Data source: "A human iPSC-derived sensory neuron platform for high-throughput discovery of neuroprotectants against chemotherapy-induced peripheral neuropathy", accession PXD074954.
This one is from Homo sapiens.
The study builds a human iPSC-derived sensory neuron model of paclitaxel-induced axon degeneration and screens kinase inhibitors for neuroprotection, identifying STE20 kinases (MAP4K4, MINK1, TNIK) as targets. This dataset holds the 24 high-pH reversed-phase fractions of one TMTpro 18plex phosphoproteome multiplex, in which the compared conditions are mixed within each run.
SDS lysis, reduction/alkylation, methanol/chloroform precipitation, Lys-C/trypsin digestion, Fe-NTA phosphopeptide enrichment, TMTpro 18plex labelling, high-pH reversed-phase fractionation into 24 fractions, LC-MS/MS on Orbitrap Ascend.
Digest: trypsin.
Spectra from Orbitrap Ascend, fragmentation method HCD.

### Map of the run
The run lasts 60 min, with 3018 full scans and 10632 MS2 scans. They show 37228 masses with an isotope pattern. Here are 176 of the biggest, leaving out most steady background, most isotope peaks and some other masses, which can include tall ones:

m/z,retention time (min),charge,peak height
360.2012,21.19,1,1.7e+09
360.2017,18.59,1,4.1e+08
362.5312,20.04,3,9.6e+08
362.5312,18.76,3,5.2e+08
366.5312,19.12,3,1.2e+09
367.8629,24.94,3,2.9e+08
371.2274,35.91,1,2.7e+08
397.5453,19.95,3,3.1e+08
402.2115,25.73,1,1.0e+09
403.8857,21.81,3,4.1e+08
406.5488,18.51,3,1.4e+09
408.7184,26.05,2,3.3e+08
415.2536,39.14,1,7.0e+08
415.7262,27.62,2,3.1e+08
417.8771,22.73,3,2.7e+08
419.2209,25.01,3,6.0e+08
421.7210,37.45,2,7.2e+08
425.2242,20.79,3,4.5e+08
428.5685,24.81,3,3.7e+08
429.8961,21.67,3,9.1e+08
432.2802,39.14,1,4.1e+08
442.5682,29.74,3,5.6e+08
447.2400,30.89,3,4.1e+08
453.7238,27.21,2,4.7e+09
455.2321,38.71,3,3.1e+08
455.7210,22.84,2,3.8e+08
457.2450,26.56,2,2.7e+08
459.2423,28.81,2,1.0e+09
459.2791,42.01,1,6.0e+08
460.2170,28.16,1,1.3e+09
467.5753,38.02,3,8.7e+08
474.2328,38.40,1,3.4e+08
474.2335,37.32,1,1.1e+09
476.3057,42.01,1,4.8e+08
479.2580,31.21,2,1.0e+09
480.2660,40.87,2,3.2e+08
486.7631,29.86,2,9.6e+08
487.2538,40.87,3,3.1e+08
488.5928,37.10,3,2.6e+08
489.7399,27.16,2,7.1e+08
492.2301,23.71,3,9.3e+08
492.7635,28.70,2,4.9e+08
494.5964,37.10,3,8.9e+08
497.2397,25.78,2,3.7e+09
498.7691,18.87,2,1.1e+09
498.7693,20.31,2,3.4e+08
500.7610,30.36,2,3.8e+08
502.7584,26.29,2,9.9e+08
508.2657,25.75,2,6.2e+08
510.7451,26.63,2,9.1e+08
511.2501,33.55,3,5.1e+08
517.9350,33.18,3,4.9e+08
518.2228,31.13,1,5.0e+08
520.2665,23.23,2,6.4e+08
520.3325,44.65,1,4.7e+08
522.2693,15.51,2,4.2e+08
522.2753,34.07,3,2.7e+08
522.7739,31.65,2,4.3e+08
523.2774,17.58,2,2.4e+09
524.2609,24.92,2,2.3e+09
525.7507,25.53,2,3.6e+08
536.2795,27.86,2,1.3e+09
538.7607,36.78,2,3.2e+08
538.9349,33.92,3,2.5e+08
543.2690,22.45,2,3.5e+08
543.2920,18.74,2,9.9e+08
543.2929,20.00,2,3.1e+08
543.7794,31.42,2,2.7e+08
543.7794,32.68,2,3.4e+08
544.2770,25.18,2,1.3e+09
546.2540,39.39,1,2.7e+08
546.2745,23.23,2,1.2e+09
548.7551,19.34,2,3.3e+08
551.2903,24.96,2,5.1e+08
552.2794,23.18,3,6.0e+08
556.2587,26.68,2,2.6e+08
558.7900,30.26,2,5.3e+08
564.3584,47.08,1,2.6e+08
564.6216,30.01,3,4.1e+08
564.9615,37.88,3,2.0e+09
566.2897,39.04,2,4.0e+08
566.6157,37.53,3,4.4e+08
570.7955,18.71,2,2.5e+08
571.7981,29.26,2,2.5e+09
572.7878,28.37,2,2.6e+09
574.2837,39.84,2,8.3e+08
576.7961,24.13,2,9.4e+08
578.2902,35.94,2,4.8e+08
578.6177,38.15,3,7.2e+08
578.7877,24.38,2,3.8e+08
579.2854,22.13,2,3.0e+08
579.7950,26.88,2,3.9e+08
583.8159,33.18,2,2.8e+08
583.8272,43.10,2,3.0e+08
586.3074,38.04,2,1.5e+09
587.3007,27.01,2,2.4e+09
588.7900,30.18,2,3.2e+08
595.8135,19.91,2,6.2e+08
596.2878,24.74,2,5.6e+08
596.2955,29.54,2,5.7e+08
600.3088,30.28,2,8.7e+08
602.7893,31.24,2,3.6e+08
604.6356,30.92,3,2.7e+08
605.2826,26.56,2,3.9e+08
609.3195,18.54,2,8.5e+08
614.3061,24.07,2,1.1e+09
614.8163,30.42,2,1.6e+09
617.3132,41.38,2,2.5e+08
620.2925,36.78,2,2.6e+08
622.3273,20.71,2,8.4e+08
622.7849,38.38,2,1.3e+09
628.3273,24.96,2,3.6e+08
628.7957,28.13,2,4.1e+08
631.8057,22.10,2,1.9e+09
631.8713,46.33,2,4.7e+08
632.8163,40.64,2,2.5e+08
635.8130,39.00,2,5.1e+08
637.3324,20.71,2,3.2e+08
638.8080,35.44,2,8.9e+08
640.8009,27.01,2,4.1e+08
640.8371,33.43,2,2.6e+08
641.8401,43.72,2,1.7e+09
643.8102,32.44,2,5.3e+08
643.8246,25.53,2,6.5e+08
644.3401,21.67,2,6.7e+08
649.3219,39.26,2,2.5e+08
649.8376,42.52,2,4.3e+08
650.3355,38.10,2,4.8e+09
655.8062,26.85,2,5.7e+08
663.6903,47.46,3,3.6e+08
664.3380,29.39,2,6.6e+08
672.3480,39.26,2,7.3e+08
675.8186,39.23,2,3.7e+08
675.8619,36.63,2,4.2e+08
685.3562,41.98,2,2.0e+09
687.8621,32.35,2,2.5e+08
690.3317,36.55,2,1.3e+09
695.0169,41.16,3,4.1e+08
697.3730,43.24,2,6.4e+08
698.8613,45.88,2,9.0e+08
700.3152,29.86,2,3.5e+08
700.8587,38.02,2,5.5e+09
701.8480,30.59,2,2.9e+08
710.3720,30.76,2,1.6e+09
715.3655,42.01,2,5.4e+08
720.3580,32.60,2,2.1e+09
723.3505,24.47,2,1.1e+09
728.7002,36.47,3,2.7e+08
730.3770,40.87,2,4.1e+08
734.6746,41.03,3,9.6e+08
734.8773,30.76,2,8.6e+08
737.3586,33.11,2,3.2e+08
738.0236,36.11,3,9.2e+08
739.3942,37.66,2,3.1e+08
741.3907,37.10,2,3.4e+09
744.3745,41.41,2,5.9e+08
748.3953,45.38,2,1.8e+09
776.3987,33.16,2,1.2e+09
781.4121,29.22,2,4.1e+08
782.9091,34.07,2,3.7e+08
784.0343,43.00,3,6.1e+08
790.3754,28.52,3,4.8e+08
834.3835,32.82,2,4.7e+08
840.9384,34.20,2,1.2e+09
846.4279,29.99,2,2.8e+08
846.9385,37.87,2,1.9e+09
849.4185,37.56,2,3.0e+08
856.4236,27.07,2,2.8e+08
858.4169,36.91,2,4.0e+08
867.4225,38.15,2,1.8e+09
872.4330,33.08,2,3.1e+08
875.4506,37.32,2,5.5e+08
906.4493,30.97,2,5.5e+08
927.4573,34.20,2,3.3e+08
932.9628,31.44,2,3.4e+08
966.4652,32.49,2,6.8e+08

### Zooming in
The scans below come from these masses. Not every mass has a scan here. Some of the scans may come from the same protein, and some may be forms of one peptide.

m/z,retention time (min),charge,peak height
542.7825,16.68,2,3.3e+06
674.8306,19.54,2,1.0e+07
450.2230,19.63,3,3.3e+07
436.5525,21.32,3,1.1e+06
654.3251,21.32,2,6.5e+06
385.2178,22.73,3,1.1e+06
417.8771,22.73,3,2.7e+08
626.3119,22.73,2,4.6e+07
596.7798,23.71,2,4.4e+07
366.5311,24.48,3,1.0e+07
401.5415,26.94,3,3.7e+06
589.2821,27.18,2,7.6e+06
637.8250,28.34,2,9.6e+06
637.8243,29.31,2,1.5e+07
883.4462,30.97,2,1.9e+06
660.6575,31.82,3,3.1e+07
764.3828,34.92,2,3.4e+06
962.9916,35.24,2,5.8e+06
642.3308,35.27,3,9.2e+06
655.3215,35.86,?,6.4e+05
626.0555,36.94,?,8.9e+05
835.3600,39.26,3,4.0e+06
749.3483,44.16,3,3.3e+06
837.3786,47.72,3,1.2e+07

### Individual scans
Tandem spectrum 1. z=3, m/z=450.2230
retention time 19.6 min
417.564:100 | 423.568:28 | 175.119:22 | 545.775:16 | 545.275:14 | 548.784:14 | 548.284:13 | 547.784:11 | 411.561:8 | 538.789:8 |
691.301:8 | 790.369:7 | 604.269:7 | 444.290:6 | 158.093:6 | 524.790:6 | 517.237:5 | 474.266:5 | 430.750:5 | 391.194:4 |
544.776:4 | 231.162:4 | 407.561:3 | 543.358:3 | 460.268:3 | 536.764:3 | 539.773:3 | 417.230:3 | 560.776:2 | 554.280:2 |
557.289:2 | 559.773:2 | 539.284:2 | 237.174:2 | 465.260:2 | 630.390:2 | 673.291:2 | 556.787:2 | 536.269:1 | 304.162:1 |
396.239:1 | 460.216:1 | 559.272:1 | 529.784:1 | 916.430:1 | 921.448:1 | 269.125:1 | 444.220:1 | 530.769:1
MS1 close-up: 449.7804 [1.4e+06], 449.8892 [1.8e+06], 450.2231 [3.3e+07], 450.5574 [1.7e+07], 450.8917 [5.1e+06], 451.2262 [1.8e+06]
Ion assignments: 158.093 (y1-NH3), 175.119 (y1), 231.162 (b1++), 304.162 (y2), 391.194 (y3), 396.239 (b5++), 417.564 (prec-H3PO4+++), 430.750 (b6-H3PO4++), 444.220 (prec-H2O+++), 460.216 (y4-H3PO4), 474.266 (b7-H3PO4++), 517.237 (y5-H3PO4), 538.789 (b8-H3PO4++), 543.358 (b2-NH3), 604.269 (y6-H3PO4), 630.390 (b3-NH3), 691.301 (y7-H3PO4), 790.369 (y8-H3PO4)
Assignment: (tmtpro)-RVSSGS(ph)SER [confident, 98%]
Protein: Cytokine-like nuclear factor N-PAC (GLYR1, Q49A26)

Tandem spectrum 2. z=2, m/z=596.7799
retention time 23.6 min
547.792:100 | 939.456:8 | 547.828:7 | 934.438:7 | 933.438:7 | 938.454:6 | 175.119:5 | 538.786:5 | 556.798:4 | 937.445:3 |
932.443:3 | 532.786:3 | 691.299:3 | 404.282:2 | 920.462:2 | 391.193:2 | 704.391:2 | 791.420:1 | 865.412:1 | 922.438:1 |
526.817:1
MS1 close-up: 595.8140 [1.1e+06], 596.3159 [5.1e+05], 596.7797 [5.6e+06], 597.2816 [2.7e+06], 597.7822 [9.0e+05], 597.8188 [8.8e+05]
Ion assignments: 175.119 (y1), 391.193 (y3), 404.282 (b1), 547.792 (prec-H3PO4++), 691.299 (y7-H3PO4), 704.391 (b5-H3PO4), 791.420 (b6-H3PO4), 920.462 (b7-H3PO4)
Assignment: (tmtpro)-VS(ph)SGSSER [doubtful, 35%]; else (tmtpro)-VSSGS(ph)SER [doubtful, 35%]; else (tmtpro)-VSS(ph)GSSER [doubtful, 30%]
Protein: Cytokine-like nuclear factor N-PAC (GLYR1, Q49A26)

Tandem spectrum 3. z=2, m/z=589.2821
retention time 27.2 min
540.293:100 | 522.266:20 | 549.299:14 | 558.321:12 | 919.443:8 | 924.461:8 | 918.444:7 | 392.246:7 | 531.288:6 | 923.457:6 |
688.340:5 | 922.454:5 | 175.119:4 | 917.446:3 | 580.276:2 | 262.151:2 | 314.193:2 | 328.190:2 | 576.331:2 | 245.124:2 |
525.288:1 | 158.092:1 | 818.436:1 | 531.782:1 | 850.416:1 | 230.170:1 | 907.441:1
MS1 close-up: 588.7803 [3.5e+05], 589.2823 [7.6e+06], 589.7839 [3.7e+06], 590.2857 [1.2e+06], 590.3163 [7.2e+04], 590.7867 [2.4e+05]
Ion assignments: 158.092 (y1-NH3), 175.119 (y1), 245.124 (y2-NH3), 262.151 (y2), 392.246 (b1), 522.266 (y4), 540.293 (prec-H3PO4++), 558.321 (b3-H3PO4), 580.276 (prec-H2O++), 688.340 (y6-H3PO4), 818.436 (b5-H3PO4)
Assignment: (tmtpro)-SPS(ph)PYSR [confident, 99%]
Protein: Cyclin-dependent kinase 12 (CDK12, Q9NYV4) (or a close relative)

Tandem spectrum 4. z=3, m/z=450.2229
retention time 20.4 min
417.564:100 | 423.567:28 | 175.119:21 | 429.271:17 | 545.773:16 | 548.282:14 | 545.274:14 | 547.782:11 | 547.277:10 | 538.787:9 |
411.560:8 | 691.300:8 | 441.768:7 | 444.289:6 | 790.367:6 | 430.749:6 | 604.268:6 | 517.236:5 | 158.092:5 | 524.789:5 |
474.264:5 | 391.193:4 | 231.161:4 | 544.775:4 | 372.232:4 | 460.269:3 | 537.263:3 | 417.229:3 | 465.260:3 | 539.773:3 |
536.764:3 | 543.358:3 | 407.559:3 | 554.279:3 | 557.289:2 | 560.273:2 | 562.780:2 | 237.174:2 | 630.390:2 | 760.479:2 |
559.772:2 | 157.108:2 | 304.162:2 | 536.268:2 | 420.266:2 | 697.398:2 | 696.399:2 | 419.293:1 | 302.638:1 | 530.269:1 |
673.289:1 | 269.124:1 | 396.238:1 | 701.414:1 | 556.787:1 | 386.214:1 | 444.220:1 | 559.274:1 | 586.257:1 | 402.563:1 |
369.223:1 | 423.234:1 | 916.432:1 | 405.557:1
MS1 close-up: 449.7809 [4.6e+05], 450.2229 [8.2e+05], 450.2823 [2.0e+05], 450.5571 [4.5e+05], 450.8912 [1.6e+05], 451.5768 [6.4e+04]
The same precursor as scan 1. Recurring here: that scan's b1++, b5++, y1, y2 and y3.
Ion assignments: 157.108 (y1-H2O), 158.092 (y1-NH3), 175.119 (y1), 231.161 (b1++), 302.638 (y6-H3PO4++), 304.162 (y2), 391.193 (y3), 396.238 (b5++), 417.564 (prec-H3PO4+++), 430.749 (b6-H3PO4++), 444.220 (prec-H2O+++), 474.264 (b7-H3PO4++), 517.236 (y5-H3PO4), 538.787 (b8-H3PO4++), 543.358 (b2-NH3), 604.268 (y6-H3PO4), 630.390 (b3-NH3), 691.300 (y7-H3PO4), 790.367 (y8-H3PO4)
Assignment: (tmtpro)-RVSSGS(ph)SER [fairly confident, 95%]
Protein: Cytokine-like nuclear factor N-PAC (GLYR1, Q49A26)

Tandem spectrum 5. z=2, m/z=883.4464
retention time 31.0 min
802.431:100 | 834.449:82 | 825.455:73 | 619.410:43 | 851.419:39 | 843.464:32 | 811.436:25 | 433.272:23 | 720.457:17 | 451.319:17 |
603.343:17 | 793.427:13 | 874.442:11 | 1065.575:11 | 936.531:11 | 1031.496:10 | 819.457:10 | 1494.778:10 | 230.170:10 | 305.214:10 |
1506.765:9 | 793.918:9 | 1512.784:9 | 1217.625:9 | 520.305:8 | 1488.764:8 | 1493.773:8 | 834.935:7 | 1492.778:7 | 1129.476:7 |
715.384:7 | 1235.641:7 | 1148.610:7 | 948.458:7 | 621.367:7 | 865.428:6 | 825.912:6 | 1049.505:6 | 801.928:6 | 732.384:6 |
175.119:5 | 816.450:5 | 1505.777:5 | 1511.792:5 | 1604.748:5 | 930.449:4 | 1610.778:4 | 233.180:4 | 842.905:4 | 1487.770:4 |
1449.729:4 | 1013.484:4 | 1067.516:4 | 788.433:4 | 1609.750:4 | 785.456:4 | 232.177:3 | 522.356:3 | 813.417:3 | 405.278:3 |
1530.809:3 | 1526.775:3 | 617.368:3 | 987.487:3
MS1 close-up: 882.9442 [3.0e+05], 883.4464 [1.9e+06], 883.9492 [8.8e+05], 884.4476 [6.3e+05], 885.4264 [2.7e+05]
Ion assignments: 305.214 (whole tag), 405.278 (a1), 433.272 (b1), 451.319 (y1), 520.305 (b2), 522.356 (y2), 603.343 (b3-H3PO4), 619.410 (y3), 720.457 (y4), 732.384 (b4-H3PO4), 874.442 (prec-H2O++), 936.531 (y6), 948.458 (b6-H3PO4), 1049.505 (b7-H3PO4), 1065.575 (y7), 1129.476 (b7-H2O), 1148.610 (y8-H3PO4), 1235.641 (y9-H3PO4)
Assignment: (tmtpro)-QST(ph)ESETPAK(tmtpro) [confident, 98%]
Protein: GRB2-associated-binding protein 1 (GAB1, Q13480)

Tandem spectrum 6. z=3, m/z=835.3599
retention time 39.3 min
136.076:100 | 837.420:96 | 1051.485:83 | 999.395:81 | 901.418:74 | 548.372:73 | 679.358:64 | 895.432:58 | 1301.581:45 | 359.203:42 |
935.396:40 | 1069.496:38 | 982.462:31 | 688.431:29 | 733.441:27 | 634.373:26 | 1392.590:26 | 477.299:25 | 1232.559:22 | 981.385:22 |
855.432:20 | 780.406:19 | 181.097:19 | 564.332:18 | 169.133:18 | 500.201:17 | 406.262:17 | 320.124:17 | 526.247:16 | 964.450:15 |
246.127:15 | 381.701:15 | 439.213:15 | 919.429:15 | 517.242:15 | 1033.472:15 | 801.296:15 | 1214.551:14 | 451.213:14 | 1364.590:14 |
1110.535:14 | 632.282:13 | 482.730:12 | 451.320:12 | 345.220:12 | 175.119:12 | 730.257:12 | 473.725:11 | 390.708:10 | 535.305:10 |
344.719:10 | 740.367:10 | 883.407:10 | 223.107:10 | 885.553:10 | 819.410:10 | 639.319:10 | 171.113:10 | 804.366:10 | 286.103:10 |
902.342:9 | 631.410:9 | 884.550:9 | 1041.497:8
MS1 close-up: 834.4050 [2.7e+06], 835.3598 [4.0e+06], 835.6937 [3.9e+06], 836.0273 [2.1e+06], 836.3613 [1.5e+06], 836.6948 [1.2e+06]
Ion assignments: 136.076 (imm(Y)), 175.119 (y1), 359.203 (y3), 406.262 (b1), 451.213 (y9-H3PO4++), 477.299 (b2), 500.201 (y9++), 564.332 (b3), 632.282 (y6-H3PO4), 679.358 (b4), 730.257 (y6), 780.406 (b5), 801.296 (y7), 804.366 (y8-H3PO4), 895.432 (b6), 901.418 (y9-H3PO4), 902.342 (y8), 935.396 (y9-CH4SO), 964.450 (b7-H2O), 981.385 (y9-H2O), 982.462 (b7), 999.395 (y9), 1041.497 (a8), 1051.485 (b8-H2O), 1069.496 (b8), 1214.551 (b9-H2O), 1232.559 (b9), 1364.590 (a10), 1392.590 (b10)
Assignment: (tmtpro)-TASDTDSSYC(cam)IPTAGM(ox)S(ph)PSR [confident, 99%]
Protein: GRB2-associated-binding protein 1 (GAB1, Q13480)

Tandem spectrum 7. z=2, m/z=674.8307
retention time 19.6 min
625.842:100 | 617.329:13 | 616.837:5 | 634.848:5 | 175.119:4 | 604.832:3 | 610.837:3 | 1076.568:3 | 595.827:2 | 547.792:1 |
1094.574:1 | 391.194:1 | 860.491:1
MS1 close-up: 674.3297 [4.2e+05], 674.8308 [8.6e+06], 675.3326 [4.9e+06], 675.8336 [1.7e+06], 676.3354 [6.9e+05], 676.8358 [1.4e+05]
Ion assignments: 175.119 (y1), 391.194 (y3), 625.842 (prec-H3PO4++), 860.491 (b6-H3PO4), 1076.568 (b8-H3PO4)
Assignment: (tmtpro)-RVSSGS(ph)SER [doubtful, 35%]; else (tmtpro)-RVSS(ph)GSSER [doubtful, 30%]; else (tmtpro)-RVS(ph)SGSSER [doubtful, 25%]
Protein: Cytokine-like nuclear factor N-PAC (GLYR1, Q49A26)

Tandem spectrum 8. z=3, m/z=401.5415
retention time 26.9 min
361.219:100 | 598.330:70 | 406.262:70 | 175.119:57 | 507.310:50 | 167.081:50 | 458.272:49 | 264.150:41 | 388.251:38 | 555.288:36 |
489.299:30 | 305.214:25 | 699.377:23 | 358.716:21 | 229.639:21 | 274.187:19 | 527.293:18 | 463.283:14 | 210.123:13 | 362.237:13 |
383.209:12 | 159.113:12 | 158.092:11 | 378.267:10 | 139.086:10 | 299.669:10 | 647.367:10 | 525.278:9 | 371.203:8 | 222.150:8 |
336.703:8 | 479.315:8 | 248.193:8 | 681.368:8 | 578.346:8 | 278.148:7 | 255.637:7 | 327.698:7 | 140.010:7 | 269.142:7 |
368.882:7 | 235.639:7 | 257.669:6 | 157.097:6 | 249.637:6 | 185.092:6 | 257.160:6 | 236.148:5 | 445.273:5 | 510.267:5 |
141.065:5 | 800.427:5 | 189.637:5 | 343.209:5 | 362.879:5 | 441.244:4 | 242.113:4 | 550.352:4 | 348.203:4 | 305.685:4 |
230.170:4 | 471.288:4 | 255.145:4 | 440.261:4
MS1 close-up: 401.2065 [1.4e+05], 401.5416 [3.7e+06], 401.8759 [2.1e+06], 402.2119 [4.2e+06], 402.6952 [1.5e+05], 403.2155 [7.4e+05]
Ion assignments: 157.097 (internal-PS-CO), 158.092 (y1-NH3), 167.081 (internal-PS-H2O), 175.119 (y1), 185.092 (internal-PS), 229.639 (y4++), 257.160 (y2-NH3), 264.150 (y5-H3PO4++), 274.187 (y2), 299.669 (y6-H3PO4++), 305.214 (whole tag), 343.209 (y3-H2O), 361.219 (y3), 368.882 (prec-H3PO4+++), 378.267 (a1), 406.262 (b1), 440.261 (y4-H2O), 441.244 (y4-NH3), 458.272 (y4), 479.315 (a2), 489.299 (b2-H2O), 507.310 (b2), 527.293 (y5-H3PO4), 550.352 (a3), 578.346 (b3), 598.330 (y6-H3PO4), 647.367 (b4-H3PO4), 699.377 (y7-H3PO4)
Assignment: (tmtpro)-TTAS(ph)PSVR [confident, 99%]
Protein: Rab GTPase-activating protein 1 (RABGAP1, Q9Y3P9)

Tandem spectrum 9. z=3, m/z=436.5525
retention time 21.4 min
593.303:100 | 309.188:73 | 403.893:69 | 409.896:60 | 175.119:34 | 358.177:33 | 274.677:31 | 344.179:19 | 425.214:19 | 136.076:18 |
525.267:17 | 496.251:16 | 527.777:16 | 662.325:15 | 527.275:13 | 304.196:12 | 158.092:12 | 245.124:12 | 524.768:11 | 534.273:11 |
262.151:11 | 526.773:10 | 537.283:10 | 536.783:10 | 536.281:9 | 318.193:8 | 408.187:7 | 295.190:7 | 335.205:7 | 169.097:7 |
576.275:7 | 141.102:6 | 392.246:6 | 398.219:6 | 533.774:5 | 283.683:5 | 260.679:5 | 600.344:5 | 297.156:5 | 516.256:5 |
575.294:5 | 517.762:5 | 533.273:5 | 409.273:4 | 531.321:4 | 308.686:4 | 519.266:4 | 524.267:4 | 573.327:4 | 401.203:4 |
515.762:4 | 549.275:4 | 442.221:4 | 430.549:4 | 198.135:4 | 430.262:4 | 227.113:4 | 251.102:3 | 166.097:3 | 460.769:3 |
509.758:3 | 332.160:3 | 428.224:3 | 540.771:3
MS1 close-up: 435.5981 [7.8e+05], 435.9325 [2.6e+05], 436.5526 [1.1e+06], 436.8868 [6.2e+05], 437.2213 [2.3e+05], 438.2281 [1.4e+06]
Ion assignments: 136.076 (imm(Y)), 141.102 (internal-PA-CO), 158.092 (y1-NH3), 169.097 (internal-PA), 175.119 (y1), 245.124 (y2-NH3), 251.102 (internal-YS), 262.151 (y2), 274.677 (b2++), 297.156 (y5++), 309.188 (b3-H3PO4++), 332.160 (internal-PAY), 358.177 (b3++), 392.246 (b1), 403.893 (prec-H3PO4+++), 408.187 (y3-NH3), 425.214 (y3), 430.549 (prec-H2O+++), 442.221 (b5++), 496.251 (y4), 531.321 (b2-NH3), 575.294 (y5-H2O), 576.275 (y5-NH3), 593.303 (y5), 662.325 (y6-H3PO4)
Assignment: (tmtpro)-SRS(ph)PAYSR [confident, 99%]
Protein: Cyclin-dependent kinase 12 (CDK12, Q9NYV4)

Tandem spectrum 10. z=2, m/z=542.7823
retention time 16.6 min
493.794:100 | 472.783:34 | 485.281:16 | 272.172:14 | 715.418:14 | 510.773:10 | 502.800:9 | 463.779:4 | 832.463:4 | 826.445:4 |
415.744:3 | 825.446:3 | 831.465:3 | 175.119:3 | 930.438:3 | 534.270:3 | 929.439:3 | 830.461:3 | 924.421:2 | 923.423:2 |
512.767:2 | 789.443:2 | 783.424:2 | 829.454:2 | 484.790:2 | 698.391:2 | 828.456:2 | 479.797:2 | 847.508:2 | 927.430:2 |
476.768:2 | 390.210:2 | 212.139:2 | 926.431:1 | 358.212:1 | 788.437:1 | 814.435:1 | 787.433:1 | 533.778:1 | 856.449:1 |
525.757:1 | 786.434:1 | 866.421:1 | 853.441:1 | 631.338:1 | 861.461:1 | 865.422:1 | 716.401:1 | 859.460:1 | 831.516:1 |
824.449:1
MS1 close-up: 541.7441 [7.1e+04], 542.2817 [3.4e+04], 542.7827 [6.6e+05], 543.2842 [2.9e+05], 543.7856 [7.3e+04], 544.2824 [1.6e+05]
Ion assignments: none
Assignment: unassigned

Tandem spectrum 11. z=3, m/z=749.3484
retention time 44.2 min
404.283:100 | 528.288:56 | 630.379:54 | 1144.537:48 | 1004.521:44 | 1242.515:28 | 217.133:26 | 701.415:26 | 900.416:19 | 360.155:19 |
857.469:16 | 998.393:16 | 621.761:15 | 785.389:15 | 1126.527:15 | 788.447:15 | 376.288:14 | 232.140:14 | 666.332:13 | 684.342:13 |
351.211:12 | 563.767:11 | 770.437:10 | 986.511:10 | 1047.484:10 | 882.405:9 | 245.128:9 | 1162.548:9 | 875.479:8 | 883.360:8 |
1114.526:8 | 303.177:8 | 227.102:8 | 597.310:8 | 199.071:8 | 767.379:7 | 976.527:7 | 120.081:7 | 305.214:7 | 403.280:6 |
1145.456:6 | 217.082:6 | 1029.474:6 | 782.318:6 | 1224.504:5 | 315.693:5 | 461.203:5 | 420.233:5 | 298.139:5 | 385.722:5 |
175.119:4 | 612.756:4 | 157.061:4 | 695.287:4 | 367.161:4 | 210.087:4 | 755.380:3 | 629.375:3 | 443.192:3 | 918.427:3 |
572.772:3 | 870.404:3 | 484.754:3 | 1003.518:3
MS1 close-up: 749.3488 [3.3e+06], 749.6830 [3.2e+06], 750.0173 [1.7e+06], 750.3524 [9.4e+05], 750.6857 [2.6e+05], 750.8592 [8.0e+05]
Ion assignments: 120.081 (imm(F)), 175.119 (y1), 199.071 (internal-SE-H2O), 217.082 (internal-SE), 217.133 (internal-PF-CO), 227.102 (internal-PE), 232.140 (y2), 245.128 (internal-PF), 298.139 (internal-PEA), 303.177 (y3), 305.214 (whole tag), 360.155 (internal-PFD), 376.288 (a1), 404.283 (b1), 461.203 (internal-SEPF), 528.288 (y5), 572.772 (y11-H3PO4++), 597.310 (y6-H3PO4), 612.756 (y11-H2O++), 621.761 (y11++), 630.379 (b3), 684.342 (y7-H3PO4), 695.287 (y6), 701.415 (b4), 770.437 (b5-H2O), 782.318 (y7), 785.389 (y8-H3PO4), 788.447 (b5), 857.469 (b6-H2O), 875.479 (b6), 883.360 (y8), 900.416 (y9-H3PO4), 976.527 (a7), 986.511 (b7-H2O), 998.393 (y9), 1004.521 (b7), 1047.484 (y10-H3PO4), 1144.537 (y11-H3PO4), 1145.456 (y10), 1224.504 (y11-H2O), 1242.515 (y11)
Assignment: (tmtpro)-VPEASSEPFDTSS(ph)PQAGR [confident, 99%]
Protein: Zinc fingers and homeoboxes protein 3 (ZHX3, Q9H4I2)

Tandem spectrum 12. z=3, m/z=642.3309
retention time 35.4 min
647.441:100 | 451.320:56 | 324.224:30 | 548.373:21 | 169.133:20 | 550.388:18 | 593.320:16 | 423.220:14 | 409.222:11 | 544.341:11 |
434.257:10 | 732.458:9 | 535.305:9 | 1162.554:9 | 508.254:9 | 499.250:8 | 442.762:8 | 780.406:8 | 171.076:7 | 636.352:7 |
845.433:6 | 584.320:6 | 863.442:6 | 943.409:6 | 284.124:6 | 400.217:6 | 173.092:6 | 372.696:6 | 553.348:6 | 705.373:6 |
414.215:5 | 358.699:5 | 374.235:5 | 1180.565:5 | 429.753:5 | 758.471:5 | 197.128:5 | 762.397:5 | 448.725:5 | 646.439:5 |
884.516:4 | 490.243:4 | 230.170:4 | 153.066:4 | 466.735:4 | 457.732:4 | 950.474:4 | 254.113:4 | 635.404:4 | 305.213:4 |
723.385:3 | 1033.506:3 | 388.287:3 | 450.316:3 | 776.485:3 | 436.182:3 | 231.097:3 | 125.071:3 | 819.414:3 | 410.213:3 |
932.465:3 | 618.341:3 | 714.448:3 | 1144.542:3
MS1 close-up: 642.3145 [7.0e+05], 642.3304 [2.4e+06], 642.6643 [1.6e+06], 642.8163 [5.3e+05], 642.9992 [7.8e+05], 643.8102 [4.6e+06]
Ion assignments: 169.133 (internal-PV-CO), 197.128 (internal-PV), 231.097 (internal-TE), 305.213 (whole tag), 324.224 (y3++), 434.257 (b1), 451.320 (y1), 535.305 (b2), 550.388 (y2), 618.341 (b3-H2O), 636.352 (b3), 647.441 (y3), 705.373 (b4-H2O), 723.385 (b4), 758.471 (y4-H2O), 762.397 (b5-H2O), 776.485 (y4), 780.406 (b5), 863.442 (b6-H2O), 950.474 (b7-H3PO4), 1180.565 (b9-H3PO4)
Assignment: (tmtpro)-ETTSGTS(ph)TEPVK(tmtpro) [tentative, 45%]; else (tmtpro)-ETTSGT(ph)STEPVK(tmtpro) [tentative, 40%]; else (tmtpro)-ETTSGTST(ph)EPVK(tmtpro) [doubtful, 10%]
Protein: Cyclin-dependent kinase 12 (CDK12, Q9NYV4)

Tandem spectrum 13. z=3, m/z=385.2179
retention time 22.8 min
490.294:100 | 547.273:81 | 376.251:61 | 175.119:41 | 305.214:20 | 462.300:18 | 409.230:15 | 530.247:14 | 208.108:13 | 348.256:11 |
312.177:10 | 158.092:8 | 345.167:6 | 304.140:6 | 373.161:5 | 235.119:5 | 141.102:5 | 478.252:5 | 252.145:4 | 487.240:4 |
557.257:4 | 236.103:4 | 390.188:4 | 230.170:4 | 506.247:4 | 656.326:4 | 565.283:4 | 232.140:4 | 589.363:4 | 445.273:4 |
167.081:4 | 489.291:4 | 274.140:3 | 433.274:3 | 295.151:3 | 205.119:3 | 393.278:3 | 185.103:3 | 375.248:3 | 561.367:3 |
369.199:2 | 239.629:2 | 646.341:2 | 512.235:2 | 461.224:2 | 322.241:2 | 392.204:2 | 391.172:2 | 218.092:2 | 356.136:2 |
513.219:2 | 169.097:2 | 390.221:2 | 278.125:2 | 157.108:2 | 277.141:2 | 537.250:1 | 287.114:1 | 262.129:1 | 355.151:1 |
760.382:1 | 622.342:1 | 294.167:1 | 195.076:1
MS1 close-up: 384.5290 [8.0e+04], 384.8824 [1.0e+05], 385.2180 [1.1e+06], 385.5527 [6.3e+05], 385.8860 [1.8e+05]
Ion assignments: 157.108 (y1-H2O), 158.092 (y1-NH3), 167.081 (internal-S(-h2o)P), 175.119 (y1), 205.119 (y3++), 235.119 (internal-PH), 239.629 (y4++), 274.140 (y5-H2O++), 294.167 (y2-H2O), 295.151 (y2-NH3), 304.140 (internal-S(-h2o)PH), 305.214 (whole tag), 312.177 (y2), 348.256 (a1), 376.251 (b1), 391.172 (internal-SS(-h2o)PH), 392.204 (y3-NH3), 409.230 (y3), 461.224 (y4-NH3), 462.300 (a2), 478.252 (y4), 490.294 (b2), 547.273 (y5-H2O), 561.367 (a3), 565.283 (y5), 589.363 (b3), 646.341 (y6-H2O), 760.382 (y7-H2O)
Assignment: (tmtpro)-ANVSS(-h2o)PHR [fairly confident, 90%]
Protein: Proteasome inhibitor PI31 subunit (PSMF1, Q92530)

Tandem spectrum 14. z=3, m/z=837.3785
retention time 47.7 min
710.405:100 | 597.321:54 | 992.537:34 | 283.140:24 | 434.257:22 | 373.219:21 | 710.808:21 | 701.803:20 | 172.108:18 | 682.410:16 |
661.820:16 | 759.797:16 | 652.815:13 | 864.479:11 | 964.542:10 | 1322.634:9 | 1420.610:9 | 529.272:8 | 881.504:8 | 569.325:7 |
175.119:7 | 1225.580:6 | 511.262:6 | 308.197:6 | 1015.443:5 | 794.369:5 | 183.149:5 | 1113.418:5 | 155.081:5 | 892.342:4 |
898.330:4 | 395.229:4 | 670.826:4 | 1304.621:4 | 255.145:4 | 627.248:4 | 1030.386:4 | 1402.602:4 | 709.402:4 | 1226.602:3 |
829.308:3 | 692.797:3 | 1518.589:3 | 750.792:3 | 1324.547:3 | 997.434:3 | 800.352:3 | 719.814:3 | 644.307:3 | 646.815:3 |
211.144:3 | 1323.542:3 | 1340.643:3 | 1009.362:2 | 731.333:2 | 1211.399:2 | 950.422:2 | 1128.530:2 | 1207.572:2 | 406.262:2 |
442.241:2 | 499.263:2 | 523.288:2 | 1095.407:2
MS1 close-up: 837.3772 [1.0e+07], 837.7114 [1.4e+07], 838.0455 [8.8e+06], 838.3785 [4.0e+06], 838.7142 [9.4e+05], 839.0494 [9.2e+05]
Ion assignments: 155.081 (internal-PG), 175.119 (y1), 183.149 (internal-IP-CO), 211.144 (internal-IP), 283.140 (internal-PGQ), 308.197 (internal-PPL), 373.219 (y3), 395.229 (internal-PPLS), 406.262 (a1), 434.257 (b1), 442.241 (y4-H3PO4), 523.288 (internal-PPLSQ), 529.272 (y5-H3PO4), 569.325 (a2), 597.321 (b2), 627.248 (y5), 682.410 (a3), 710.405 (b3), 710.808 (y13-H3PO4++), 731.333 (y7-H3PO4), 750.792 (y13-H2O++), 759.797 (y13++), 829.308 (y7), 864.479 (b5), 892.342 (y16-NH3++), 898.330 (y8-H3PO4), 964.542 (a6), 992.537 (b6), 1113.418 (y10-H3PO4), 1211.399 (y10), 1420.610 (y13-H3PO4), 1518.589 (y13)
Assignment: (tmtpro)-EYIPGQPPLSQS(ph)SDSS(ph)PTR [fairly confident, 85%]; else (tmtpro)-EYIPGQPPLS(ph)QSSDSS(ph)PTR [doubtful, 5%]
Protein: Bifunctional glutamate/proline--tRNA ligase (EPRS1, P07814)

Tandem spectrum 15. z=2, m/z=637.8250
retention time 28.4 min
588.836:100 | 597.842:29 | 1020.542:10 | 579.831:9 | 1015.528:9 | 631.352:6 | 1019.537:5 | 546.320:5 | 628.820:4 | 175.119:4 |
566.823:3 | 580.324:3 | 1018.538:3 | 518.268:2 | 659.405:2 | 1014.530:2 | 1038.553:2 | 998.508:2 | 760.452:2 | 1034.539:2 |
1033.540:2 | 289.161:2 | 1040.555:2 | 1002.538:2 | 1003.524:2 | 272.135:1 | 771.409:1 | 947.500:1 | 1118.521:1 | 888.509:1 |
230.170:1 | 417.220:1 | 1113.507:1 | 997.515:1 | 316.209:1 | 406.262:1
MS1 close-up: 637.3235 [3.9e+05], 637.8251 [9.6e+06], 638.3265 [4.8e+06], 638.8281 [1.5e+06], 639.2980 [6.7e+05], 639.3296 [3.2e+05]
Ion assignments: 175.119 (y1), 272.135 (y2-NH3), 289.161 (y2), 406.262 (b1), 417.220 (y3), 518.268 (y4), 546.320 (b3-H3PO4), 588.836 (prec-H3PO4++), 628.820 (prec-H2O++), 631.352 (y5), 659.405 (b4-H3PO4), 760.452 (b5-H3PO4), 771.409 (y7-H3PO4), 888.509 (b6-H3PO4)
Assignment: (tmtpro)-TGT(ph)LTQNR [confident, 98%]
Protein: Sodium/potassium-transporting ATPase subunit alpha-1 (ATP1A1, P05023) (or a close relative)

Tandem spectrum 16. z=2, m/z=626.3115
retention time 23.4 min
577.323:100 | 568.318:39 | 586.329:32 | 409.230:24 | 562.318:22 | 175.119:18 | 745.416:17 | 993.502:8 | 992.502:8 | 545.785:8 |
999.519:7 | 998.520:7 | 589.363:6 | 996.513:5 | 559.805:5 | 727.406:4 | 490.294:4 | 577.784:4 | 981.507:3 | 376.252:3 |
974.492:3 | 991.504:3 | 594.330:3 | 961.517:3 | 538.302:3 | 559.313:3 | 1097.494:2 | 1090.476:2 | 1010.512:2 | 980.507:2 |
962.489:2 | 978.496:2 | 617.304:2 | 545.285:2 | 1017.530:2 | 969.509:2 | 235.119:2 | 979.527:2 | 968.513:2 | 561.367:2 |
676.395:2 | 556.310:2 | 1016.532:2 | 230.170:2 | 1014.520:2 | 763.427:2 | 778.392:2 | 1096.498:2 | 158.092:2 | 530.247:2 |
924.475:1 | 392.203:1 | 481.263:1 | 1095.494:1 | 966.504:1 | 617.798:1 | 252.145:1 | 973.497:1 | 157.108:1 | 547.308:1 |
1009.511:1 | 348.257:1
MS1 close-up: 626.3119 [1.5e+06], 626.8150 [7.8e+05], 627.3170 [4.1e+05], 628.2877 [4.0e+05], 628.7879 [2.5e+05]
Compared with scan 13, the neutral mass is about 97.98 Da heavier. Shared peaks include that scan's b1, b2, b3, y1 and y3.
Ion assignments: 157.108 (y1-H2O), 158.092 (y1-NH3), 175.119 (y1), 235.119 (internal-PH), 348.257 (a1), 376.252 (b1), 392.203 (y3-NH3), 409.230 (y3), 490.294 (b2), 530.247 (b7-H2O++), 561.367 (a3), 577.323 (prec-H3PO4++), 589.363 (b3), 617.304 (prec-H2O++), 617.798 (prec-NH3++), 676.395 (b4), 745.416 (b5-H3PO4), 778.392 (y7-H3PO4), 979.527 (b7-H3PO4)
Assignment: (tmtpro)-ANVSS(ph)PHR [confident, 99%]
Protein: Proteasome inhibitor PI31 subunit (PSMF1, Q92530)

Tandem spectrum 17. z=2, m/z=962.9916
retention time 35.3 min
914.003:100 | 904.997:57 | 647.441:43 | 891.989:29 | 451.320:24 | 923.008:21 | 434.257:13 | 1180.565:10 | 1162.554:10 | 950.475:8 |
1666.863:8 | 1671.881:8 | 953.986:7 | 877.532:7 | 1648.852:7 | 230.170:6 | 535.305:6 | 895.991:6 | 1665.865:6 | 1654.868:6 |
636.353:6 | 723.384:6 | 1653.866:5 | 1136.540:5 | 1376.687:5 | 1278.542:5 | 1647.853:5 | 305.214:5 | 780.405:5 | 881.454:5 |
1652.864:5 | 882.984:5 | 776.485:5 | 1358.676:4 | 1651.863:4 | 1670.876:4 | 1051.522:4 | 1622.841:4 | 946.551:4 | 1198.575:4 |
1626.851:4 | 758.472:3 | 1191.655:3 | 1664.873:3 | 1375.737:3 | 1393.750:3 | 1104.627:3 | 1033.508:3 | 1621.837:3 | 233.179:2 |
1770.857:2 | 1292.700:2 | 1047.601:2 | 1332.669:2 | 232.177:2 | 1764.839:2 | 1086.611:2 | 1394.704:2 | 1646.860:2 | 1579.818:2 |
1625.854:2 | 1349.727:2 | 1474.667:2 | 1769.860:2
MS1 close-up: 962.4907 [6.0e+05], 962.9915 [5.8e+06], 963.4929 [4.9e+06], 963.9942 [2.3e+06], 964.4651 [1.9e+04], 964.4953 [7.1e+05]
Ion assignments: 305.214 (whole tag), 434.257 (b1), 451.320 (y1), 535.305 (b2), 636.353 (b3), 647.441 (y3), 723.384 (b4), 758.472 (y4-H2O), 776.485 (y4), 780.405 (b5), 877.532 (y5), 881.454 (b6), 914.003 (prec-H3PO4++), 946.551 (y6-H3PO4), 950.475 (b7-H3PO4), 953.986 (prec-H2O++), 1047.601 (y7-H3PO4), 1051.522 (b8-H3PO4), 1104.627 (y8-H3PO4), 1180.565 (b9-H3PO4), 1191.655 (y9-H3PO4), 1278.542 (b9), 1292.700 (y10-H3PO4), 1376.687 (b11-H3PO4), 1393.750 (y11-H3PO4), 1474.667 (b11)
Assignment: (tmtpro)-ETTSGTS(ph)TEPVK(tmtpro) [confident, 98%]
Protein: Cyclin-dependent kinase 12 (CDK12, Q9NYV4)

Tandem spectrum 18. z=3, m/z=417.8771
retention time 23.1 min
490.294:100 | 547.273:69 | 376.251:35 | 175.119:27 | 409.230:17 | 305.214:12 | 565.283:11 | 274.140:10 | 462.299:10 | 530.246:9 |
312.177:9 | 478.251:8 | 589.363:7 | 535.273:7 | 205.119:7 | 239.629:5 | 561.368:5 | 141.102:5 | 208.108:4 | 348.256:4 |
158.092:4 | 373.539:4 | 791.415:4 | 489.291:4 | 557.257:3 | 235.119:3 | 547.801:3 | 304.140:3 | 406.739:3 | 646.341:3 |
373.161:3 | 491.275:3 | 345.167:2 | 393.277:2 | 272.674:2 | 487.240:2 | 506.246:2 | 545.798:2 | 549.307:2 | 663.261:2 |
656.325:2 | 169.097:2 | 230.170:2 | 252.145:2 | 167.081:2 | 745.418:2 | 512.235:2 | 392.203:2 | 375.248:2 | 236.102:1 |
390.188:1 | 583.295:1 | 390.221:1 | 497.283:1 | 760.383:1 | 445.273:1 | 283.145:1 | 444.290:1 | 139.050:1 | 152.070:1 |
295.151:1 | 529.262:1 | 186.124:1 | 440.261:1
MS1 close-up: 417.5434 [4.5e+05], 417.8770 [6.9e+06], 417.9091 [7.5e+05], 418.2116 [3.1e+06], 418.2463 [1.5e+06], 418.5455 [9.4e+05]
The same neutral mass as scan 16, in a different charge state and at about the same time. Shared peaks include scan 16's b1, b2, b3, y1 and y3.
Ion assignments: 158.092 (y1-NH3), 175.119 (y1), 205.119 (y3++), 235.119 (internal-PH), 239.629 (y4-H3PO4++), 283.145 (y5-H3PO4++), 295.151 (y2-NH3), 305.214 (whole tag), 312.177 (y2), 348.256 (a1), 376.251 (b1), 392.203 (y3-NH3), 409.230 (y3), 462.299 (a2), 478.251 (y4-H3PO4), 490.294 (b2), 530.246 (b7-H2O++), 561.368 (a3), 565.283 (y5-H3PO4), 589.363 (b3), 663.261 (y5), 745.418 (b5-H3PO4)
Assignment: (tmtpro)-ANVSS(ph)PHR [confident, 98%]
Protein: Proteasome inhibitor PI31 subunit (PSMF1, Q92530)

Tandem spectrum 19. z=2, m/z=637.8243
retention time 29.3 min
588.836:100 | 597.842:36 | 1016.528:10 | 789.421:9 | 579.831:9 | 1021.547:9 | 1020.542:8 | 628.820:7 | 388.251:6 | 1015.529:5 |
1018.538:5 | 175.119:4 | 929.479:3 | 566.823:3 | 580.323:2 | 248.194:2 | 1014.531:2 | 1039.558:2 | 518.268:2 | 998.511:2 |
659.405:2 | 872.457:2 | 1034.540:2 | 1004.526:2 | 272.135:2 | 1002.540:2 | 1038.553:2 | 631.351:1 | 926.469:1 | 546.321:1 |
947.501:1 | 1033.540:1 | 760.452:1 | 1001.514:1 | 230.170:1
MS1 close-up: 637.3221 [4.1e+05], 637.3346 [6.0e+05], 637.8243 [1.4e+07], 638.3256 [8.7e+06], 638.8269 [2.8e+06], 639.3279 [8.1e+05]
Same precursor as scan 15. A modification may sit on another residue here, which would move the fragments between the two sites. The peaks in common include that scan's y1, y4 and y5.
Ion assignments: 175.119 (y1), 272.135 (y2-NH3), 518.268 (y4), 546.321 (b3-H3PO4), 588.836 (prec-H3PO4++), 628.820 (prec-H2O++), 631.351 (y5), 659.405 (b4-H3PO4), 760.452 (b5-H3PO4), 789.421 (y7), 1002.540 (b7-H3PO4)
Assignment: (tmtpro)-T(ph)GTLTQNR [confident, 98%]
Protein: Sodium/potassium-transporting ATPase subunit alpha-1 (ATP1A1, P05023) (or a close relative)

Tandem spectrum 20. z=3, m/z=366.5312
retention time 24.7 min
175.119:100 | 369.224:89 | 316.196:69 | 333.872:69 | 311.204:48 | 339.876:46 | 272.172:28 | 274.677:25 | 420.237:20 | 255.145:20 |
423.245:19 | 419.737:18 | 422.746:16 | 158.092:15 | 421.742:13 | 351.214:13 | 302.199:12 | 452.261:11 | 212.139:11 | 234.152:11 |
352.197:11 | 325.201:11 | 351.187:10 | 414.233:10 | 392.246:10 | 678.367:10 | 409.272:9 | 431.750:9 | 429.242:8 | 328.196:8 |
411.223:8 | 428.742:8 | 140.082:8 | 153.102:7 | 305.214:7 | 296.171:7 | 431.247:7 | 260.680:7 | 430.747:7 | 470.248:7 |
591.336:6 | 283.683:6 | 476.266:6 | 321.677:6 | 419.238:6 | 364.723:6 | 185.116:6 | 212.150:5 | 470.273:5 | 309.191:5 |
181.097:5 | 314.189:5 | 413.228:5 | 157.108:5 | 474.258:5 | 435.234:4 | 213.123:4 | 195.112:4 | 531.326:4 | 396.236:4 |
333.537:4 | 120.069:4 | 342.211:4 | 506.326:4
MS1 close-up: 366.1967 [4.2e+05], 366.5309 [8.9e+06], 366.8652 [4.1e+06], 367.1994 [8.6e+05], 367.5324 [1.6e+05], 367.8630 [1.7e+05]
Ion assignments: none
Assignment: none found

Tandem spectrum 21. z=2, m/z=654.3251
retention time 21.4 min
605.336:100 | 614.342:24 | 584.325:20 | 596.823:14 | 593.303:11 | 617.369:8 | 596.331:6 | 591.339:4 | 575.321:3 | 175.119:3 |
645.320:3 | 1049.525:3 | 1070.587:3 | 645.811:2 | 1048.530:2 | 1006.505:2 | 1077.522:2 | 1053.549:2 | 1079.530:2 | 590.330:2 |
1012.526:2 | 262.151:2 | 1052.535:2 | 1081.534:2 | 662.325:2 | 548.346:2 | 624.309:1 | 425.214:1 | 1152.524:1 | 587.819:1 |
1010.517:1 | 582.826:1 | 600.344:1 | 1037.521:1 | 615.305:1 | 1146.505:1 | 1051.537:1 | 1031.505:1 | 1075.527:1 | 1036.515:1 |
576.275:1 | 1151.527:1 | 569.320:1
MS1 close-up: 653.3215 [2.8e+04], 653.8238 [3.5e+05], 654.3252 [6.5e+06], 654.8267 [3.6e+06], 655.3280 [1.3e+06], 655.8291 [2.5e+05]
The same neutral mass as scan 9, at another charge and at about the same time. Shared peaks include that scan's y1, y2, y3 and y5.
Ion assignments: 175.119 (y1), 262.151 (y2), 425.214 (y3), 548.346 (b2), 576.275 (y5-NH3), 593.303 (y5), 605.336 (prec-H3PO4++), 617.369 (b3-H3PO4), 645.320 (prec-H2O++), 645.811 (prec-NH3++), 662.325 (y6-H3PO4)
Assignment: (tmtpro)-SRS(ph)PAYSR [confident, 98%]
Protein: Cyclin-dependent kinase 12 (CDK12, Q9NYV4)

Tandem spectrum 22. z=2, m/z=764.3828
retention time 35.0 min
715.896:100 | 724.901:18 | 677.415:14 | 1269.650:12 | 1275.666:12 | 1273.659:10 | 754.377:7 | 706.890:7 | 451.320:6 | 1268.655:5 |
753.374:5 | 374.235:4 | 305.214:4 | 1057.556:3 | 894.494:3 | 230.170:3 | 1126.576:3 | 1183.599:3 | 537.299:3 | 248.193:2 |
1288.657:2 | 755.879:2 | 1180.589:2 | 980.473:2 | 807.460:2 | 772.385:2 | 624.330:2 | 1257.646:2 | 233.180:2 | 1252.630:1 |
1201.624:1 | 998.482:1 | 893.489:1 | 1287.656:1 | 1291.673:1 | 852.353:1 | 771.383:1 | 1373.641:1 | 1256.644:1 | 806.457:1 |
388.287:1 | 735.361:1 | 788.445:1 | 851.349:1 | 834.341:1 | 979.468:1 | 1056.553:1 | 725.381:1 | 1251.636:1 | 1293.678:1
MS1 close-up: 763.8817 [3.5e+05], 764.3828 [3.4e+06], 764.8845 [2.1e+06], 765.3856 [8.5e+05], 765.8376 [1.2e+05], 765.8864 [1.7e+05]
Ion assignments: 305.214 (whole tag), 451.320 (y1), 537.299 (b2-H3PO4), 624.330 (b3-H3PO4), 677.415 (y3), 753.374 (b4-H3PO4), 788.445 (y4-H2O), 806.457 (y4), 851.349 (b4), 852.353 (b4 isotope), 893.489 (y5), 979.468 (b6-H3PO4), 1056.553 (y6)
Assignment: (tmtpro)-S(ph)YSEPEK(tmtpro) [fairly confident, 90%]
Protein: Protein Shroom2 (SHROOM2, Q13796) (or a close relative)

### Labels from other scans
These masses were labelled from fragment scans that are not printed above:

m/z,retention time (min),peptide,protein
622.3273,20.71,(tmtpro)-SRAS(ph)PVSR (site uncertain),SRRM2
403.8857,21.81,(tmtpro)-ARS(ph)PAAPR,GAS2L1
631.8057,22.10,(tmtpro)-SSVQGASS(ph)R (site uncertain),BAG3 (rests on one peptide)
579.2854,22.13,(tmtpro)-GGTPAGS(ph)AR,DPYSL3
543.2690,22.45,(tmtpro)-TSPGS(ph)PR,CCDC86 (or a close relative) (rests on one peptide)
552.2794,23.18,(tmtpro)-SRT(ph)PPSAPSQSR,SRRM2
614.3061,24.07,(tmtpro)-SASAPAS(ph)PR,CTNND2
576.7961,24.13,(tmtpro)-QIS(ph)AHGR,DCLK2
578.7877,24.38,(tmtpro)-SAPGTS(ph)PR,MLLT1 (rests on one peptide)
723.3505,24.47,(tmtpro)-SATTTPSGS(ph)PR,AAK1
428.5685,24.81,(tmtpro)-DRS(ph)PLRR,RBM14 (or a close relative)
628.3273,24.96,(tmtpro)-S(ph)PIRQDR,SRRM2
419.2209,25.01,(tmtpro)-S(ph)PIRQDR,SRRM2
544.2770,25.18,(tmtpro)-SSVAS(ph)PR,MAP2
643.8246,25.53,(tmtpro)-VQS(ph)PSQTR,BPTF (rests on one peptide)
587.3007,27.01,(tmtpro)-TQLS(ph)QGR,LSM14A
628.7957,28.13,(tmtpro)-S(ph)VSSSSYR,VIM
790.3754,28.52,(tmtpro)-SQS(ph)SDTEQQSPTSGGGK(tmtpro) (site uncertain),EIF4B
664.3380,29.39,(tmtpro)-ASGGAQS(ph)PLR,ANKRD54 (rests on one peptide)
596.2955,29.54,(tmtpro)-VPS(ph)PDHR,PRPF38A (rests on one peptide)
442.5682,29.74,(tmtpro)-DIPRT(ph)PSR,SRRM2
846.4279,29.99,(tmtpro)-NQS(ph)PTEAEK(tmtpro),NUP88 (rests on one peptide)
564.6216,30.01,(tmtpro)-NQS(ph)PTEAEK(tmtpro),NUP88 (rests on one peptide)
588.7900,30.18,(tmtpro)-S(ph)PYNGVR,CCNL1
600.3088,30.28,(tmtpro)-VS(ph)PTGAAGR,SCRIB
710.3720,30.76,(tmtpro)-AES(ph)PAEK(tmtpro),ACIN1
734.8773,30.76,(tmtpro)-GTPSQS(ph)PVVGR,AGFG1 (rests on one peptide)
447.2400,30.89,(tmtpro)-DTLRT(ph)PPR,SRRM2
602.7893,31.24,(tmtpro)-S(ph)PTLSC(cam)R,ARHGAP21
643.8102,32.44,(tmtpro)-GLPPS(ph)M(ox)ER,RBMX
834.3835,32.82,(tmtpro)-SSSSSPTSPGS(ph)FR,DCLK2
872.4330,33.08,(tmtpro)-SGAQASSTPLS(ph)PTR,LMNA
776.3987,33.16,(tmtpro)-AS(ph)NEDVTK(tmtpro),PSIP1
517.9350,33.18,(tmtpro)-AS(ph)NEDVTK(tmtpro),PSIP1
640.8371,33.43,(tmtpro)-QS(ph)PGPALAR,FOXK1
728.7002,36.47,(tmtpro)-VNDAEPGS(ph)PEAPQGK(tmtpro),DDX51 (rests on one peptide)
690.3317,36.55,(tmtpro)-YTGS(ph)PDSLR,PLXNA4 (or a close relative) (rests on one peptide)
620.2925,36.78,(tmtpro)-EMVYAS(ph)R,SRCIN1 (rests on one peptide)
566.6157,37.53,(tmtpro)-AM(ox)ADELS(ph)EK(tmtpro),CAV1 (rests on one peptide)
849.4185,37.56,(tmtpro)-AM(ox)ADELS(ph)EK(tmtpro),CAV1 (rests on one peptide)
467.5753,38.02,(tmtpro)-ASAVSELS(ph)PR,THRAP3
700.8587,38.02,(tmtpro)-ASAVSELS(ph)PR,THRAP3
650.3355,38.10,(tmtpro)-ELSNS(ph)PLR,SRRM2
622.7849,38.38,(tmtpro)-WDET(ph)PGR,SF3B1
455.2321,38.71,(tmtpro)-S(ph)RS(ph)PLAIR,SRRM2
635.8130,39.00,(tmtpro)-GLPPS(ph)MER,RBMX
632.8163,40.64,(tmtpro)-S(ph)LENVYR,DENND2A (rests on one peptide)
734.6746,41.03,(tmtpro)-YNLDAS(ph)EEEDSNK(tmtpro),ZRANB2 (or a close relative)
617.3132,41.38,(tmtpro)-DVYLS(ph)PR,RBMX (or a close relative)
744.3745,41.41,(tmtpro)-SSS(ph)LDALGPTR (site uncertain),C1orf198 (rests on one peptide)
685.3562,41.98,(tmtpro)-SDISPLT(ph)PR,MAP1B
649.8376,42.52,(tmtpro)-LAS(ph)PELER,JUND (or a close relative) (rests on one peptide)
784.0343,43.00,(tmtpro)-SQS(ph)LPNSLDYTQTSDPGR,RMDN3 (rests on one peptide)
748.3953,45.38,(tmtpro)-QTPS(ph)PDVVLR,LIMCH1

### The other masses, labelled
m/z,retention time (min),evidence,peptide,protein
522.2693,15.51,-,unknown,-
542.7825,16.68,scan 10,unknown,-
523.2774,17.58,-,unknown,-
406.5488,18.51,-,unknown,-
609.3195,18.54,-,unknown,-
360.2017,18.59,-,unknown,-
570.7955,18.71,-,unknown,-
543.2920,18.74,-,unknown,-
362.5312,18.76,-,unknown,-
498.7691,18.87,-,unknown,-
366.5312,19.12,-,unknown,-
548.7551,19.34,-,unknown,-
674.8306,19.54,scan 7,(tmtpro)-RVSSGS(ph)SER (site uncertain),GLYR1
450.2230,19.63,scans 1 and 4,(tmtpro)-RVSSGS(ph)SER,GLYR1
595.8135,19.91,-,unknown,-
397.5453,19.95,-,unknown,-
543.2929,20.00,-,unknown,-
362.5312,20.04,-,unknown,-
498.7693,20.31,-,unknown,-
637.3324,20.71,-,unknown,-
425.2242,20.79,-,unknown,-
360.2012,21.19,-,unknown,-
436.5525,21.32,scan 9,(tmtpro)-SRS(ph)PAYSR,CDK12
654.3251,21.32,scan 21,(tmtpro)-SRS(ph)PAYSR,CDK12
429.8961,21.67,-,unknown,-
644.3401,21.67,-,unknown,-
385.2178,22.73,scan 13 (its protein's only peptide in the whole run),(tmtpro)-ANVSS(-h2o)PHR,PSMF1 (rests on one peptide)
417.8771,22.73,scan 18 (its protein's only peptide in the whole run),(tmtpro)-ANVSS(ph)PHR,PSMF1 (rests on one peptide)
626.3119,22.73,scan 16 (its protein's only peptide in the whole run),(tmtpro)-ANVSS(ph)PHR,PSMF1 (rests on one peptide)
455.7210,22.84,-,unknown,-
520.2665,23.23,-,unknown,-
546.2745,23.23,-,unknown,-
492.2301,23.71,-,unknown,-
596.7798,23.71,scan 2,(tmtpro)-VS(ph)SGSSER (site uncertain),GLYR1
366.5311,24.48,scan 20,unknown,-
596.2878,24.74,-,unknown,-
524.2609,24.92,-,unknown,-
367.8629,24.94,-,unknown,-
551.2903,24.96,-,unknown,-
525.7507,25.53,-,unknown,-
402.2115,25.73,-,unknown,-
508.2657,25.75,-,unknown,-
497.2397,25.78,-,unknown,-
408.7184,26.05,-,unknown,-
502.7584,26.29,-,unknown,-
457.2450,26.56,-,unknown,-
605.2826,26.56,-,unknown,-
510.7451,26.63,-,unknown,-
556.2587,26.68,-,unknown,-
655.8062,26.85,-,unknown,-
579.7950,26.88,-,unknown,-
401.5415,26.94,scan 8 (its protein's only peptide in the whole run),(tmtpro)-TTAS(ph)PSVR,RABGAP1 (rests on one peptide)
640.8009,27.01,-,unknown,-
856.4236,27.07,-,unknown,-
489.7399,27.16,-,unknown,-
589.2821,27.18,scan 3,(tmtpro)-SPS(ph)PYSR,CDK12 (or a close relative)
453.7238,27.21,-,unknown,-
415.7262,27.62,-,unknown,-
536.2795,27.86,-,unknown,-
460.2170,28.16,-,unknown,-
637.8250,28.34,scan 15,(tmtpro)-TGT(ph)LTQNR,ATP1A1 (or a close relative)
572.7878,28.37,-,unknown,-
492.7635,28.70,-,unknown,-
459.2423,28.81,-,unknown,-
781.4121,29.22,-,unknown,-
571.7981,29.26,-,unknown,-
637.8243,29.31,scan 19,(tmtpro)-T(ph)GTLTQNR,ATP1A1 (or a close relative)
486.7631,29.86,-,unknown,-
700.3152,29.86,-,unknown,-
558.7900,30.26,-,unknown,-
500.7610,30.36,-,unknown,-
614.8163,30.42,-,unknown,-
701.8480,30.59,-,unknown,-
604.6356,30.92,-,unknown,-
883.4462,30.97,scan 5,(tmtpro)-QST(ph)ESETPAK(tmtpro),GAB1
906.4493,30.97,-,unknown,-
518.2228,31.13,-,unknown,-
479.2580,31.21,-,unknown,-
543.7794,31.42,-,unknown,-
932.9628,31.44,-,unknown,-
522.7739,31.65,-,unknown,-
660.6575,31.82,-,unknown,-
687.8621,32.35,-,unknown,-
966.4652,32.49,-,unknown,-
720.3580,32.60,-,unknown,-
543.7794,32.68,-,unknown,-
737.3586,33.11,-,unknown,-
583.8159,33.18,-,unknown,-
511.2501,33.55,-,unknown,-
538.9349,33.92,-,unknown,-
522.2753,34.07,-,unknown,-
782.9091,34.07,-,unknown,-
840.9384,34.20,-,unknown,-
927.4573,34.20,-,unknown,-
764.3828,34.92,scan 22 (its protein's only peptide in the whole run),(tmtpro)-S(ph)YSEPEK(tmtpro),SHROOM2 (or a close relative) (rests on one peptide)
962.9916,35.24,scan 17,(tmtpro)-ETTSGTS(ph)TEPVK(tmtpro),CDK12
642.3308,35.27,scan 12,(tmtpro)-ETTSGTS(ph)TEPVK(tmtpro) (site uncertain),CDK12
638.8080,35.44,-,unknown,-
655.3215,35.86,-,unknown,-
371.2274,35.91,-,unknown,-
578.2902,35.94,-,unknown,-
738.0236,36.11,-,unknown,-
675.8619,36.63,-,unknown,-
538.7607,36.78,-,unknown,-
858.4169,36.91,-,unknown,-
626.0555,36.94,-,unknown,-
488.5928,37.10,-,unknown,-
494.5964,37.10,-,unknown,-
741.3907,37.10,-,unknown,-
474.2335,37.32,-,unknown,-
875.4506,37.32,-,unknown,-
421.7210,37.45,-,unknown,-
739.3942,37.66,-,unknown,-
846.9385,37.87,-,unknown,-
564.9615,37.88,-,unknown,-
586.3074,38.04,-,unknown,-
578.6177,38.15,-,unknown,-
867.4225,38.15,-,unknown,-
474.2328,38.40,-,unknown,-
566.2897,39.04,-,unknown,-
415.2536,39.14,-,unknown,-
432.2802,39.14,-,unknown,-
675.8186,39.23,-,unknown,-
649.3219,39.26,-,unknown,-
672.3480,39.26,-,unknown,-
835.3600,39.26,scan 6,(tmtpro)-TASDTDSSYC(cam)IPTAGM(ox)S(ph)PSR,GAB1
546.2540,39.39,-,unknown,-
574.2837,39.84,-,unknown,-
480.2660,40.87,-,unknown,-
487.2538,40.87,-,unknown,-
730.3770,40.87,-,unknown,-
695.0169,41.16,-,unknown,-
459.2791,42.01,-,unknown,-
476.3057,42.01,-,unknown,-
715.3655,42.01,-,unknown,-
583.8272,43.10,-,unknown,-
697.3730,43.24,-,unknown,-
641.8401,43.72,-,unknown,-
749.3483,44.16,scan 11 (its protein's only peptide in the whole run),(tmtpro)-VPEASSEPFDTSS(ph)PQAGR,ZHX3 (rests on one peptide)
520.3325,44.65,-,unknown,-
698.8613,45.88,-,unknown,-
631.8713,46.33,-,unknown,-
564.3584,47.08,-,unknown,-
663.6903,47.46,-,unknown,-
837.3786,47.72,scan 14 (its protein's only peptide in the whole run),(tmtpro)-EYIPGQPPLSQS(ph)SDSS(ph)PTR (site uncertain),EPRS1 (rests on one peptide)

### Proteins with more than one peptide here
- Scans 1, 2, 4 and 7: 2 peptides of Cytokine-like nuclear factor N-PAC (GLYR1, Q49A26). These scans cover residues 146-154 of its 553 residues.
- Scans 3, 9, 12, 17 and 21: 3 peptides of Cyclin-dependent kinase 12 (CDK12, Q9NYV4). These scans cover residues 291-297, 357-364 and 1069-1080 of its 1490 residues. 1 of the peptides could also come from a close relative.
- Scans 5 and 6: 2 peptides of GRB2-associated-binding protein 1 (GAB1, Q13480). These scans cover residues 365-384 and 682-691 of its 694 residues.